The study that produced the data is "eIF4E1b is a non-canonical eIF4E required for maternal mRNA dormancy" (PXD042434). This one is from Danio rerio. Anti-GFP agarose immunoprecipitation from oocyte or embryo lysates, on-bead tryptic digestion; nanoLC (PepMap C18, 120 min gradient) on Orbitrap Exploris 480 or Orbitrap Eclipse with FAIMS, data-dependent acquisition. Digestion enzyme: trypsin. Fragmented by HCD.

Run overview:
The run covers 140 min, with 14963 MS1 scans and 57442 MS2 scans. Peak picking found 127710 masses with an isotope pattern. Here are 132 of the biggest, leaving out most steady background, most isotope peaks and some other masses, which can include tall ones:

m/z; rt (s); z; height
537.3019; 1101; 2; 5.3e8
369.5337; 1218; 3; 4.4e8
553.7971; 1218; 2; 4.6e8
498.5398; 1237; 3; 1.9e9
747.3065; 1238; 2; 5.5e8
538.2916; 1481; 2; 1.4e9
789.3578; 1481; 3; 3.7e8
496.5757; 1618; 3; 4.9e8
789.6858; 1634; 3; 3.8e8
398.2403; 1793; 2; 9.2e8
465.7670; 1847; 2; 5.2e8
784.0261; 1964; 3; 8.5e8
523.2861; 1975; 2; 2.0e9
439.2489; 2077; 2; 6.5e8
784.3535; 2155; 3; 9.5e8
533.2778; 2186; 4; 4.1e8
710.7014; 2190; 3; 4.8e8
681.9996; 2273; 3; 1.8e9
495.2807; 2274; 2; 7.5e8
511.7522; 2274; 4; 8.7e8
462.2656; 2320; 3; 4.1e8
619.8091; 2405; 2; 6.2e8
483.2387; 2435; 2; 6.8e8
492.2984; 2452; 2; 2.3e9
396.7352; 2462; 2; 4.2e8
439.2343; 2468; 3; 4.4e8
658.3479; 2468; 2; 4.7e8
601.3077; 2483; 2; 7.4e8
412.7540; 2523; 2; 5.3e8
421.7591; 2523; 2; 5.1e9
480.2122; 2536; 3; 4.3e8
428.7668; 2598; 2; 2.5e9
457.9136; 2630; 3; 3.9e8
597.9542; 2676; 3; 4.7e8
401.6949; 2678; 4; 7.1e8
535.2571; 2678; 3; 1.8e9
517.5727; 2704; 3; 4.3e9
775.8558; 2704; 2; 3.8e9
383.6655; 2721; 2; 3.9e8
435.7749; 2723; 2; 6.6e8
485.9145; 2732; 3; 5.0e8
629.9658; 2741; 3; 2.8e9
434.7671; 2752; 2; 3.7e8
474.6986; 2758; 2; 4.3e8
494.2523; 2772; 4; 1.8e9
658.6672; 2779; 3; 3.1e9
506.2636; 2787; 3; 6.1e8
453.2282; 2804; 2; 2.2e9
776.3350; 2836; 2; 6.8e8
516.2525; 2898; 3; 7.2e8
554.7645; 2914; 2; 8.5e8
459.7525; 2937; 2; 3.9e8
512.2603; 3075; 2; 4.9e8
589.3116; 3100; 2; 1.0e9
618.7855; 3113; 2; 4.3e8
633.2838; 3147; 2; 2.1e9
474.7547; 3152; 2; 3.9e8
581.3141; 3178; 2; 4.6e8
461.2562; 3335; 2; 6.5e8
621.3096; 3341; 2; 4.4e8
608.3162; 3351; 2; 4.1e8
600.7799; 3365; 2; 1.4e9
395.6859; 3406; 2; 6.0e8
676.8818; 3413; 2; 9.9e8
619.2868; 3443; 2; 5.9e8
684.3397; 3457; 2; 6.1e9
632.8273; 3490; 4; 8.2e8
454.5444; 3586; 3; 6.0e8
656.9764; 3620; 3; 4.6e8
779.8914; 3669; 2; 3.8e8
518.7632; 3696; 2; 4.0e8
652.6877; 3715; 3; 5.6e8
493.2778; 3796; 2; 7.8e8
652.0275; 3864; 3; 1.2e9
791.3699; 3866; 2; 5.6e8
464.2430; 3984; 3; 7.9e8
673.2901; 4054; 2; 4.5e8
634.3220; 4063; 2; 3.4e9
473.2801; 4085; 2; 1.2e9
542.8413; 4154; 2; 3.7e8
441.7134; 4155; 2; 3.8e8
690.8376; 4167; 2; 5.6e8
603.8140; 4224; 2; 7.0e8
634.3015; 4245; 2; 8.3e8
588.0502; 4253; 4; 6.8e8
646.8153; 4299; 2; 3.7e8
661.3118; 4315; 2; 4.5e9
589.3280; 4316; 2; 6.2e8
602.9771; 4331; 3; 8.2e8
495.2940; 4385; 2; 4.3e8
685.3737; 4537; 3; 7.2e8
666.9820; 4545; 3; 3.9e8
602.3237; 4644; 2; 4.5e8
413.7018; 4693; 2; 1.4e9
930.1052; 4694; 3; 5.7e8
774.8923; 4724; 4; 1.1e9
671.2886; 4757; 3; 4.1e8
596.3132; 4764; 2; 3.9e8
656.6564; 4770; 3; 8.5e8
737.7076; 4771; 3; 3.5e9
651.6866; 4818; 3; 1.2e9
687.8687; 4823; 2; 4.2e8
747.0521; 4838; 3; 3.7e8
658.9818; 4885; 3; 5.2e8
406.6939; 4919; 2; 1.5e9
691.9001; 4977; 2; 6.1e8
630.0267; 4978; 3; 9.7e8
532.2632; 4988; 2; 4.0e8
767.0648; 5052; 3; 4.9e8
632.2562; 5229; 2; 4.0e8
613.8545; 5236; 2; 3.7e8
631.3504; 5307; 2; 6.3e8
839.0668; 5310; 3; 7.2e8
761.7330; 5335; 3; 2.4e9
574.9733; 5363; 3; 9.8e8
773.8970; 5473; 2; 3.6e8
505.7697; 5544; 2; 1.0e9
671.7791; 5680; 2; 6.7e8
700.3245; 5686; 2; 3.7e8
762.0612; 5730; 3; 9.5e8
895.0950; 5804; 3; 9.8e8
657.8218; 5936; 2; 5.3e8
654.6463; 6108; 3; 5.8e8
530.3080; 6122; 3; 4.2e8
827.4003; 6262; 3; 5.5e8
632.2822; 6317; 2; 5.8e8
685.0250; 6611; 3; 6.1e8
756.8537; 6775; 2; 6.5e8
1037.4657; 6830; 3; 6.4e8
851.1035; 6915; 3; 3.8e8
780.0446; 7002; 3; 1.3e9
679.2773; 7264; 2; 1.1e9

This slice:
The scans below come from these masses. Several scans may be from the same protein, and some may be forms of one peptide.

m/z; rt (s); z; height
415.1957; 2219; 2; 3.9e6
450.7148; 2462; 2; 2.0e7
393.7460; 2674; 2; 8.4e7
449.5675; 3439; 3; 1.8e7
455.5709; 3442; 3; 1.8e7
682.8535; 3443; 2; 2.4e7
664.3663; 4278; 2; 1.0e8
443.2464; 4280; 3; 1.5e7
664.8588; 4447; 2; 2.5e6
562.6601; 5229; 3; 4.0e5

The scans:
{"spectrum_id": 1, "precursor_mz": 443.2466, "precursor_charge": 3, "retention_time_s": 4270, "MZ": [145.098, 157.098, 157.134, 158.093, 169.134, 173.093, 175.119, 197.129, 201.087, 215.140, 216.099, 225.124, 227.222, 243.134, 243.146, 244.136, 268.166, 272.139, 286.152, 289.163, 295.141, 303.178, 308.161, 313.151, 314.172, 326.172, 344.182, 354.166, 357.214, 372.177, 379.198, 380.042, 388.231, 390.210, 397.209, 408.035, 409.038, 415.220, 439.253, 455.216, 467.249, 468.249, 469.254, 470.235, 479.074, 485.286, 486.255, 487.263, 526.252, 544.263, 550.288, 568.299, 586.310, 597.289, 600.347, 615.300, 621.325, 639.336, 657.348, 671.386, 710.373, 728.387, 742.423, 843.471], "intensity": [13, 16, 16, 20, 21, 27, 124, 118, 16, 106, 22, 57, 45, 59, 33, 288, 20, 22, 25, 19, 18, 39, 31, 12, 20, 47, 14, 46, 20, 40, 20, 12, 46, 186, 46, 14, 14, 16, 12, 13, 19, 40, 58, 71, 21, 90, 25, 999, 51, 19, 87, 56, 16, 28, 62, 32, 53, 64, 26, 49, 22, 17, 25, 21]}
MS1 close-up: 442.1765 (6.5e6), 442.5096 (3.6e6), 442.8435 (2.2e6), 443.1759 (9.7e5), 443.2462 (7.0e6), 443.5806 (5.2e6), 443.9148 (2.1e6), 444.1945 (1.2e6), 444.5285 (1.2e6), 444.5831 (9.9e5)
Fragment matches: y1 +R 175.119, y2 +Q 303.178, y3 +S 390.210, y4 +P 487.263, y4^2 244.136, y5 +L 600.347, y6 +A 671.386, y7 +A 742.423, y8 +T 843.471, b2 +EI 243.134, b3 +E 372.177, b5 +LT 586.310, b6 +A 657.348, b7 +A 728.387, y1-NH3 158.093, y2-NH3 286.152, y4-H2O 469.254, y4-NH3 470.235, b2-H2O 225.124, b3-H2O 354.166, b4-H2O 467.249, b5-H2O 568.299, b6-H2O 639.336, b7-H2O 710.373, a2 215.140, a3 344.182, internal-TA-CO 145.098, internal-TA 173.093, internal-SQ 216.099, internal-PSQ-H2O 295.141, internal-PSQ 313.151, internal-LTAA 357.214, internal-ELTA 415.220
Possible identities:
1. EIELTAALPSQR (99%)
From: Vitellogenin 1 (vtg1, Q1LWN2)

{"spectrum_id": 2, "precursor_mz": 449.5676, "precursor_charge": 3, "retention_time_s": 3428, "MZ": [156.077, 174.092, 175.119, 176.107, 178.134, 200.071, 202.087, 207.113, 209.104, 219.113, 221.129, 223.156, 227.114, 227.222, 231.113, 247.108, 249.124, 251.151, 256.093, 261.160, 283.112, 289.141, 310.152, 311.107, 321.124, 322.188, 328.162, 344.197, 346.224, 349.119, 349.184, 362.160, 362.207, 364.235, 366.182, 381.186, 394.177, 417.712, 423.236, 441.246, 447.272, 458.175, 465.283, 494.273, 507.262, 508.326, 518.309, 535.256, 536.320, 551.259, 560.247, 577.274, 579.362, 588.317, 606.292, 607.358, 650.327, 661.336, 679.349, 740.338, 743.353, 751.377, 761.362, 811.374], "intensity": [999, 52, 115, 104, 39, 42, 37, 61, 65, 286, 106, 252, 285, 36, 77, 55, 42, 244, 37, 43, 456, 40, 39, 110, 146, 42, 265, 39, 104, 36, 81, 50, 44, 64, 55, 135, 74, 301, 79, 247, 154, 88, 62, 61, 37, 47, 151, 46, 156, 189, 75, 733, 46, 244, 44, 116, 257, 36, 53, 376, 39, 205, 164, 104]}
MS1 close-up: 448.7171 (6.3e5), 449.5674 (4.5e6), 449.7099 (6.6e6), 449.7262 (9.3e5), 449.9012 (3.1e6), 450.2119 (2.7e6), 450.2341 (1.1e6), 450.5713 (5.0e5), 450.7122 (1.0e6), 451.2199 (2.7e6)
Fragment matches: y1 +R 175.119, y2 +F 322.188, y5 +DT[-18.0106]G 577.274, y5^2 289.141, y6 +Y 740.338, y7 +A 811.374, b2 +HI 251.151, b3 +L 364.235, b4 +T 465.283, b5 +A 536.320, b6 +A 607.358, y5-NH3 560.247, y6-NH3^2 362.160, b3-H2O 346.224, b4-H2O 447.272, b5-H2O 518.309, a2 223.156, a5 508.326, a6 579.362, internal-DT[-18.0106]G 256.093
Possible identities:
1. HILTAAYDT[-18.0106]GFR (60%)
2. HILTAAYD[-18.0106]TGFR (25%)
From: Vitellogenin 1 (vtg1, Q1LWN2)

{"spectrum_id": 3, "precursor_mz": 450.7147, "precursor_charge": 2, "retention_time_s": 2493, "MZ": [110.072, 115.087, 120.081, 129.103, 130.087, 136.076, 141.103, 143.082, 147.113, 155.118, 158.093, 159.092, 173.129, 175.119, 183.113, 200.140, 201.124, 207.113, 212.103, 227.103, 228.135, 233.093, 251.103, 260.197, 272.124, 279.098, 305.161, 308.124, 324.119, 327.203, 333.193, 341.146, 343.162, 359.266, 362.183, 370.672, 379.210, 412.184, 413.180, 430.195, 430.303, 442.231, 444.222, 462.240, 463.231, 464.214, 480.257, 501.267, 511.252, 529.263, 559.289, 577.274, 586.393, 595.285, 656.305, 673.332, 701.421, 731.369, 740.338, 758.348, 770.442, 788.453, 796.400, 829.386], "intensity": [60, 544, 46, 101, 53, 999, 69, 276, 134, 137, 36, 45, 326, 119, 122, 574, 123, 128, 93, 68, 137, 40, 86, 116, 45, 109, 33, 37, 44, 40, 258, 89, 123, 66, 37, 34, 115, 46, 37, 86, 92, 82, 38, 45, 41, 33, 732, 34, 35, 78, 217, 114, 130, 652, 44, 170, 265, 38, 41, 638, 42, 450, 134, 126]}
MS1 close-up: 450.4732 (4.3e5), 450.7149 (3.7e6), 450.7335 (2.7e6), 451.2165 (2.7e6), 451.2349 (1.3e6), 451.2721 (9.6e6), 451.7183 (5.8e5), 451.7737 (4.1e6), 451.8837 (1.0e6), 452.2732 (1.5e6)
Fragment matches: y1 +R 175.119, y3 +GF 379.210, y4 +T 480.257, y5 +D 595.285, y6 +Y 758.348, y7 +A 829.386, b2 +AA 143.082, y1-NH3 158.093, y2-NH3 305.161, y3-NH3 362.183, y4-NH3 463.231, y5-H2O 577.274, y6-H2O 740.338, y6-H2O^2 370.672, a2 115.087, internal-YD-CO 251.103, internal-YD 279.098, imm(F) 120.081, imm(Y) 136.076
Possible identities:
1. AAYDTGFR (99%)
From: Vitellogenin 1 (vtg1, Q1LWN2)
Likely interfering peptide: LSDGVAVIK [z=2] - y1 147.113, b2 201.124, y2 260.197, y3 359.266, y4 430.303, y6 586.393, y7 701.421, y8 788.453

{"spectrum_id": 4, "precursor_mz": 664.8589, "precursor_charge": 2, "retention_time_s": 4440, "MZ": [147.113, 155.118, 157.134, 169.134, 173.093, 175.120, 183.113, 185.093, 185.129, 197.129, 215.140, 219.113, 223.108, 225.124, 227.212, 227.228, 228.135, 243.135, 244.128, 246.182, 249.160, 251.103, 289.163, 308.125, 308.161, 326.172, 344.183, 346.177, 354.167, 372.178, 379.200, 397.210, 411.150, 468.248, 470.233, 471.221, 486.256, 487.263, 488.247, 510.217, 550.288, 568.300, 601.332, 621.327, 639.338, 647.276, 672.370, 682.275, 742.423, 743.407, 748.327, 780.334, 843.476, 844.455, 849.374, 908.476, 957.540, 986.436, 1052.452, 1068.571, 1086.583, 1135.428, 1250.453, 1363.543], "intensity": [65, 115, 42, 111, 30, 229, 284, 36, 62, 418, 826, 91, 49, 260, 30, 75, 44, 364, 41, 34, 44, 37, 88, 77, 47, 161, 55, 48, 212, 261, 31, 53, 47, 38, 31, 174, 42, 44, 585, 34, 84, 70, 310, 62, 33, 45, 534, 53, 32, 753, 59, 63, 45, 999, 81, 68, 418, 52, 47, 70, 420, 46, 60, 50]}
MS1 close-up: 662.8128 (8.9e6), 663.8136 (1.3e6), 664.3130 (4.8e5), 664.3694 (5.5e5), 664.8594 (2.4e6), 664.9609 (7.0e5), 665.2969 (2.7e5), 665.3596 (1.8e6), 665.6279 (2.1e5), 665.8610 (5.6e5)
Against scan 1, this peptide measures about 0.99 Da heavier. The peaks in common include scan 1's b2, b3 and y1. Moved by the same mass: that scan's y4 to 488.247, y5 to 601.332, y6 to 672.370, y7 to 743.407, y8 to 844.455.
Fragment matches: y1 +R 175.120, y4 +PSQ[+0.9840] 488.247, y5 +L 601.332, y6 +A 672.370, y7 +A 743.407, y8 +T 844.455, y9 +L 957.540, y10 +E 1086.583, b2 +EI 243.135, b3 +E 372.178, y4-H2O 470.233, y4-NH3 471.221, y10-H2O 1068.571, b2-H2O 225.124, b3-H2O 354.167, b5-H2O 568.300, b6-H2O 639.338, a2 215.140, a3 344.183, internal-AL-CO 157.134, internal-TA 173.093, internal-PS 185.093, internal-AL 185.129, internal-TAA 244.128
Possible identities:
1. EIELTAALPSQ[+0.9840]R (95%)
From: Vitellogenin 1 (vtg1, Q1LWN2)

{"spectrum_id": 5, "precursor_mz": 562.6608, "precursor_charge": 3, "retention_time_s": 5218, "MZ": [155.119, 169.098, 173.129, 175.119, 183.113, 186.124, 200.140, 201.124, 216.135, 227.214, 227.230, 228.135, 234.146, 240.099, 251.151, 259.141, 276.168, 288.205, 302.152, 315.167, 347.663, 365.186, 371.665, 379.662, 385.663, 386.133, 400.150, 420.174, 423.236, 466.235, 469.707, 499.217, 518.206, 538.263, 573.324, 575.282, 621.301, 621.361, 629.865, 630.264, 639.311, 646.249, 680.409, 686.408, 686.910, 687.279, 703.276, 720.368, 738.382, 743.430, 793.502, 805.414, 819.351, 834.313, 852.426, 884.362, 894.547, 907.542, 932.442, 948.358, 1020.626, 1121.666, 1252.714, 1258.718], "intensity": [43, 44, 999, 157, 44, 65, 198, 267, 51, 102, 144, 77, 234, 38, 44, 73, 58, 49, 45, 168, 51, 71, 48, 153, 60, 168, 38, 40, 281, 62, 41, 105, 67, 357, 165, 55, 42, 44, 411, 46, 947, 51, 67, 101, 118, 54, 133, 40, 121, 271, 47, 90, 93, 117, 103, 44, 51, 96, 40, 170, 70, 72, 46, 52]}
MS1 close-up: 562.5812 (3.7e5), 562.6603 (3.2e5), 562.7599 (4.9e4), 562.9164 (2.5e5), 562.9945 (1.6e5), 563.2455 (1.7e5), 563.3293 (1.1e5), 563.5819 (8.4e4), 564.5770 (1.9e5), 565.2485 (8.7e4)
Fragment matches: y2 +SK 234.146, y3 +M 365.186, y4 +T 466.235, y7 +PEI 805.414, y10^2 +ARI 573.324, y11 +I 1258.718, y11^2 629.865, y12^2 +I 686.408, y13^2 +N 743.430, b2 +SL 201.124, b3 +N 315.167, y2-H2O 216.135, b2-H2O 183.113, a2 173.129, y12^2 iso1 686.910
Possible identities:
1. SLNIIARIPEITMSK (99%)
From: Vitellogenin 1 (vtg1, Q1LWN2)

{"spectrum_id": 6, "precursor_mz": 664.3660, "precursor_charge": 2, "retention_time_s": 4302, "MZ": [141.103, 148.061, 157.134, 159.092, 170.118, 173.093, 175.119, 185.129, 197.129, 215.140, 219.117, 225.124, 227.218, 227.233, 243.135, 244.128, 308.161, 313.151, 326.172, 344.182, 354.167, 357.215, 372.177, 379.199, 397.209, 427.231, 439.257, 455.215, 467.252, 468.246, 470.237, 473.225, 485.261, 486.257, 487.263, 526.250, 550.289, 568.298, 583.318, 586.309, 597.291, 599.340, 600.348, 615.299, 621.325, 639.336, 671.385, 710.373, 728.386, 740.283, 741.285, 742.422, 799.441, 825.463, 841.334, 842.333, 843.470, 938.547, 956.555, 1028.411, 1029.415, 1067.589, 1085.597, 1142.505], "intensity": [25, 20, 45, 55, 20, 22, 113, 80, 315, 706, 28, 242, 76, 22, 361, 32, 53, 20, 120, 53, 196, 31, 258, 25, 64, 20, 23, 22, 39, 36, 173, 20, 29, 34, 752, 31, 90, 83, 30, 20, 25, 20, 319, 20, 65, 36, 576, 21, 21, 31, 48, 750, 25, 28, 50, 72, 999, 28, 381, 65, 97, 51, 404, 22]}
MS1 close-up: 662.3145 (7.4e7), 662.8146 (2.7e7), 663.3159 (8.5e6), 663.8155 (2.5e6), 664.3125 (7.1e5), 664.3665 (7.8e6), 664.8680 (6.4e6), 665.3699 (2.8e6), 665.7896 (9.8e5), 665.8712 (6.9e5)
Same neutral mass as scan 1, at another charge. Recurring here: that scan's b5, b7, y1, y4, y5, y6, y7 and y8.
Fragment matches: y1 +R 175.119, y4 +PSQ 487.263, y5 +L 600.348, y6 +A 671.385, y7 +A 742.422, y8 +T 843.470, y9 +L 956.555, y10 +E 1085.597, b2 +EI 243.135, b3 +E 372.177, b4 +L 485.261, b5 +T 586.309, b7 +AA 728.386, y4-NH3 470.237, y5-NH3 583.318, y8-H2O 825.463, y9-H2O 938.547, y10-H2O 1067.589, b2-H2O 225.124, b3-H2O 354.167, b4-H2O 467.252, b5-H2O 568.298, b6-H2O 639.336, b7-H2O 710.373, a2 215.140, a3 344.182, internal-AL-CO 157.134, internal-TA 173.093, internal-AL 185.129, internal-TAA 244.128, internal-PSQ 313.151, internal-LTAA 357.215
Possible identities:
1. EIELTAALPSQR (99%)
From: Vitellogenin 1 (vtg1, Q1LWN2)

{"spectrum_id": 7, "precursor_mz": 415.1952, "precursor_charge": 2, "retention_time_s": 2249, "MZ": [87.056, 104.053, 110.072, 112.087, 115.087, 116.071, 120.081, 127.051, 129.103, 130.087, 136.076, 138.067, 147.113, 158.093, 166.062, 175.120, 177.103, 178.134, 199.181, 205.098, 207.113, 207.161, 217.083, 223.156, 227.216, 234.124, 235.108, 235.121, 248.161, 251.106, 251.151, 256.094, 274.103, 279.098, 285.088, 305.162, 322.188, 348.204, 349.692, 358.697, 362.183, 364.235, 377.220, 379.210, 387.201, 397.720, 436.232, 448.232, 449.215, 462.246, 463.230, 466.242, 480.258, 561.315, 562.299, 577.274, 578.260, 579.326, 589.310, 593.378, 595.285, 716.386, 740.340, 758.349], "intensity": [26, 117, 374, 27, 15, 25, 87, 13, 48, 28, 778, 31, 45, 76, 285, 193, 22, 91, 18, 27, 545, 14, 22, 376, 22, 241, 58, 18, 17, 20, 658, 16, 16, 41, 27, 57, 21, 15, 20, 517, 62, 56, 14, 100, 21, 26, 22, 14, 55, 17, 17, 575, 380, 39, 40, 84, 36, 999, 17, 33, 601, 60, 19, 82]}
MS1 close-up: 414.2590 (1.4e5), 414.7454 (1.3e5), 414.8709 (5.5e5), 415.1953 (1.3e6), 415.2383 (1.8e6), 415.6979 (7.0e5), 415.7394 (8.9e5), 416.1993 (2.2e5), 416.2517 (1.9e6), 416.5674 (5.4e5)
Relative to scan 3, this peptide measures about 71.04 Da lighter. Shared peaks include that scan's y1, y3, y4, y5 and y6.
Fragment matches: y1 +R 175.120, y2 +F 322.188, y3 +G 379.210, y4 +T 480.258, y5 +D 595.285, y6 +Y 758.349, b2 +AY 235.108, y1-NH3 158.093, y2-NH3 305.162, y3-NH3 362.183, y4-H2O 462.246, y4-NH3 463.230, y5-H2O 577.274, y5-NH3 578.260, y6-H2O 740.340, a2 207.113, internal-DTG-H2O 256.094, internal-DTG 274.103, imm(R-NH3) 112.087, imm(F) 120.081, imm(Y) 136.076
Possible identities:
1. AYDTGFR (99%)
From: Vitellogenin 1 (vtg1, Q1LWN2)

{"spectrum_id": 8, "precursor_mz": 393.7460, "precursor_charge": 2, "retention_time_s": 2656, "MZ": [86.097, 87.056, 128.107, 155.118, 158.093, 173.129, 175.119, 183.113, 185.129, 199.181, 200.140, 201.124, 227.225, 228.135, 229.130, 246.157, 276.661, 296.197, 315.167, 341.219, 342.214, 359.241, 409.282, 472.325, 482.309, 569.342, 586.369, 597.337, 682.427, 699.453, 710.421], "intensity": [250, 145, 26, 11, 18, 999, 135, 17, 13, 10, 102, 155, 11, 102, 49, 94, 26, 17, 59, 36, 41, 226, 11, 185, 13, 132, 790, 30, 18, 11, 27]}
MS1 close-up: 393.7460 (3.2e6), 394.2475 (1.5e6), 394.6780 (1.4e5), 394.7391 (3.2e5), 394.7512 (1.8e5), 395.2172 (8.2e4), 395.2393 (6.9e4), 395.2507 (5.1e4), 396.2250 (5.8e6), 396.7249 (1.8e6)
Compared with scan 5, the neutral mass is about 899.48 Da lighter. Recurring here: that scan's b2 and b3. Shifted by that mass: scan 5's y11 to 359.241 (y3 here).
Fragment matches: y1 +R 175.119, y2 +A 246.157, y3 +I 359.241, y4 +I 472.325, y5 +N 586.369, y6 +L 699.453, b2 +SL 201.124, b3 +N 315.167, y1-NH3 158.093, y2-NH3 229.130, y3-NH3 342.214, y5-NH3 569.342, y6-NH3 682.427, b2-H2O 183.113, a2 173.129, internal-IA 185.129, internal-LN-CO 200.140, internal-LN 228.135, internal-LNI 341.219, imm(L/I) 86.097, imm(N) 87.056
Possible identities:
1. SLNIIAR (99%)
From: Vitellogenin 1 (vtg1, Q1LWN2)

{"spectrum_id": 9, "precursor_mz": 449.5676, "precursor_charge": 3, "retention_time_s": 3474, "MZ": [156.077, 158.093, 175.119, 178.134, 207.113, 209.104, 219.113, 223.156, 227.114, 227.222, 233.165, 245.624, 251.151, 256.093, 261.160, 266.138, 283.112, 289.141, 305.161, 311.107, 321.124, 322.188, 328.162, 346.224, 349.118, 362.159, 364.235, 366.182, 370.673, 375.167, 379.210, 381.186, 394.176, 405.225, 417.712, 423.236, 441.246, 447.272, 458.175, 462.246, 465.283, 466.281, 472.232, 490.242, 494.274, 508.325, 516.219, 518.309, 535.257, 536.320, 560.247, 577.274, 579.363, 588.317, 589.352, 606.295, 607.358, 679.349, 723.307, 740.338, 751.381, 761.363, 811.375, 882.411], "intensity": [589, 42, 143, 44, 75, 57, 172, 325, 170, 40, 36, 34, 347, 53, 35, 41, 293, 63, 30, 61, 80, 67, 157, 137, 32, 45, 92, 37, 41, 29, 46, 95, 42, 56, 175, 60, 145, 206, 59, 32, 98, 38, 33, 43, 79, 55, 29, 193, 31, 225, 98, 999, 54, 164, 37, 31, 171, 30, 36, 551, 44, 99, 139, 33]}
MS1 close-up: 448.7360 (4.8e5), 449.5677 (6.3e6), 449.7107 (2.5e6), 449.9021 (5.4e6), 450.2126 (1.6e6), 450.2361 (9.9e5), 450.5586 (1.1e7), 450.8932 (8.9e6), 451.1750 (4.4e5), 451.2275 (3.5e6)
Against scan 7, the neutral mass is about 517.31 Da heavier. The peaks in common include scan 7's y1, y2 and y3.
Fragment matches: y1 +R 175.119, y2 +F 322.188, y3 +G 379.210, y4 +T[-18.0106] 462.246, y5 +D 577.274, y5^2 289.141, y6 +Y 740.338, y6^2 370.673, y7 +A 811.375, y8 +A 882.411, b2 +HI 251.151, b3 +L 364.235, b4 +T 465.283, b5 +A 536.320, b6 +A 607.358, y1-NH3 158.093, y2-NH3 305.161, y5-NH3 560.247, y6-NH3 723.307, y6-NH3^2 362.159, b3-H2O 346.224, b4-H2O 447.272, b5-H2O 518.309, b6-H2O 589.352, a2 223.156, a5 508.325, a6 579.363, internal-DT[-18.0106]G 256.093
Possible identities:
1. HILTAAYDT[-18.0106]GFR (70%)
2. HILTAAYD[-18.0106]TGFR (20%)
From: Vitellogenin 1 (vtg1, Q1LWN2)

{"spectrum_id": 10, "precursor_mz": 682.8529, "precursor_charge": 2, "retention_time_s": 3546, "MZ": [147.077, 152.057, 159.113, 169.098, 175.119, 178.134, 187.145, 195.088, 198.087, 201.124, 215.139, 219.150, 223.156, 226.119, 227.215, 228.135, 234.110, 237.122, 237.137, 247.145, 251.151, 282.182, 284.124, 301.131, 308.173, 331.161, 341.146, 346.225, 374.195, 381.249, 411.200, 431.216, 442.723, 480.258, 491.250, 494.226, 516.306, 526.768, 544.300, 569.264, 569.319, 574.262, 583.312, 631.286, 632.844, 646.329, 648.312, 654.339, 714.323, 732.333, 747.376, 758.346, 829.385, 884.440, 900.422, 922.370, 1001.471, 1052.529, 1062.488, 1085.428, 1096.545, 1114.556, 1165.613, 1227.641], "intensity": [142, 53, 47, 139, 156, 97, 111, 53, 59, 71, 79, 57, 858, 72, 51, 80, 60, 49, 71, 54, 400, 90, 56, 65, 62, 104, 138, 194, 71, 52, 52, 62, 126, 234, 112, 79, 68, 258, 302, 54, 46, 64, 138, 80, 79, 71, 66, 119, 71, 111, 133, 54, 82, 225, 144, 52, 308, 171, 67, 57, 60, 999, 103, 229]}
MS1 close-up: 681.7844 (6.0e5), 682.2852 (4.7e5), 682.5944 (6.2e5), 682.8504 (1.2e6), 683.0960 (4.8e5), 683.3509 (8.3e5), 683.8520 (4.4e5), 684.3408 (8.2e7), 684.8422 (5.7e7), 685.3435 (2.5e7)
Against scan 3, the neutral mass is about 464.28 Da heavier. The peaks in common include that scan's y1, y4, y6 and y7.
Fragment matches: y1 +R 175.119, y4 +TGF 480.258, y6 +YD 758.346, y7 +A 829.385, y8 +A 900.422, y9 +T 1001.471, y10 +L 1114.556, y11 +I 1227.641, b2 +HI 251.151, y10-H2O 1096.545, b3-H2O 346.225, a2 223.156, internal-LT-CO 187.145, internal-LT 215.139
Possible identities:
1. HILTAAYDTGFR (99%)
From: Vitellogenin 1 (vtg1, Q1LWN2)

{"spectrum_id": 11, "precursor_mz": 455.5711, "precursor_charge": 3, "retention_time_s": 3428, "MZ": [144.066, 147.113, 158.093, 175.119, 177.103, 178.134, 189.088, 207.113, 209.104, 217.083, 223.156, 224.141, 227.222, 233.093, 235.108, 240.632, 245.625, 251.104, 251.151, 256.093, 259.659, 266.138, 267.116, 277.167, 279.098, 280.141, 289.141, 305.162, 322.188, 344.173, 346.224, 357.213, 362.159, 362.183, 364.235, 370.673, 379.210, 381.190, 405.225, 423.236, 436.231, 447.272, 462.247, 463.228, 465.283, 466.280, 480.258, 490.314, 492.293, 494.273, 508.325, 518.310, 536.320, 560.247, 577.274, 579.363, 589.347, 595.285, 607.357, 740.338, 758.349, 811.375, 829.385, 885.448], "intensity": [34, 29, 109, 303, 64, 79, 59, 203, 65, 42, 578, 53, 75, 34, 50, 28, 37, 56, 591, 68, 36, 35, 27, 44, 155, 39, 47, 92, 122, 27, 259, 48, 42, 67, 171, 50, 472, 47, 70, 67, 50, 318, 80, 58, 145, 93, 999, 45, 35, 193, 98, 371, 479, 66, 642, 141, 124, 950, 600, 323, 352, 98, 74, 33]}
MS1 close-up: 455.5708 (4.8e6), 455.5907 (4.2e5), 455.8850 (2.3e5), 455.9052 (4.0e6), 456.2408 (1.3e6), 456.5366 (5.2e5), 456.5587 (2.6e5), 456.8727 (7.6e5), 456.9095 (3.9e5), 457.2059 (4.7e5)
Same neutral mass as scan 10, at another charge, but 2 min earlier. Shared peaks include that scan's b2, y1, y4, y6 and y7.
Fragment matches: y1 +R 175.119, y2 +F 322.188, y3 +G 379.210, y4 +T 480.258, y4^2 240.632, y5 +D 595.285, y6 +Y 758.349, y7 +A 829.385, b2 +HI 251.151, b3 +L 364.235, b4 +T 465.283, b5 +A 536.320, b6 +A 607.357, b8 +YD 885.448, y1-NH3 158.093, y2-NH3 305.162, y3-NH3 362.183, y4-H2O 462.247, y4-NH3 463.228, y5-H2O 577.274, y5-H2O^2 289.141, y6-H2O 740.338, y6-H2O^2 370.673, y7-H2O 811.375, b3-H2O 346.224, b4-H2O 447.272, b4-H2O^2 224.141, b5-H2O 518.310, b5-H2O^2 259.659, b6-H2O 589.347, a2 223.156, a5 508.325, a6 579.363, internal-DT-CO 189.088, internal-AY-CO 207.113, internal-DT 217.083, internal-AY 235.108, internal-YD-CO 251.104, internal-YD 279.098, internal-LTAA 357.213
Possible identities:
1. HILTAAYDTGFR (99%)
From: Vitellogenin 1 (vtg1, Q1LWN2)

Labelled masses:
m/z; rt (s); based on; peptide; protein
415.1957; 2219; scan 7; AYDTGFR; vtg1
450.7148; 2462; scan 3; AAYDTGFR; vtg1
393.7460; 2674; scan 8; SLNIIAR; vtg1
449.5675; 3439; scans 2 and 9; HILTAAYDT[-18.0106]GFR (site uncertain); vtg1
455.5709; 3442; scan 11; HILTAAYDTGFR; vtg1
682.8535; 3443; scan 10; HILTAAYDTGFR; vtg1
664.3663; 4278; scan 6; EIELTAALPSQR; vtg1
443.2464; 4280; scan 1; EIELTAALPSQR; vtg1
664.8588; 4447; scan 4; EIELTAALPSQ[+0.9840]R; vtg1
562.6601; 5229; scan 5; SLNIIARIPEITMSK; vtg1

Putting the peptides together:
- Scans 1, 2, 3, 4, 5, 6, 7, 8, 9, 10 and 11: 6 peptides of Vitellogenin 1 (vtg1, Q1LWN2). These scans cover residues 1279-1290 and 1300-1326 of its 1362 residues.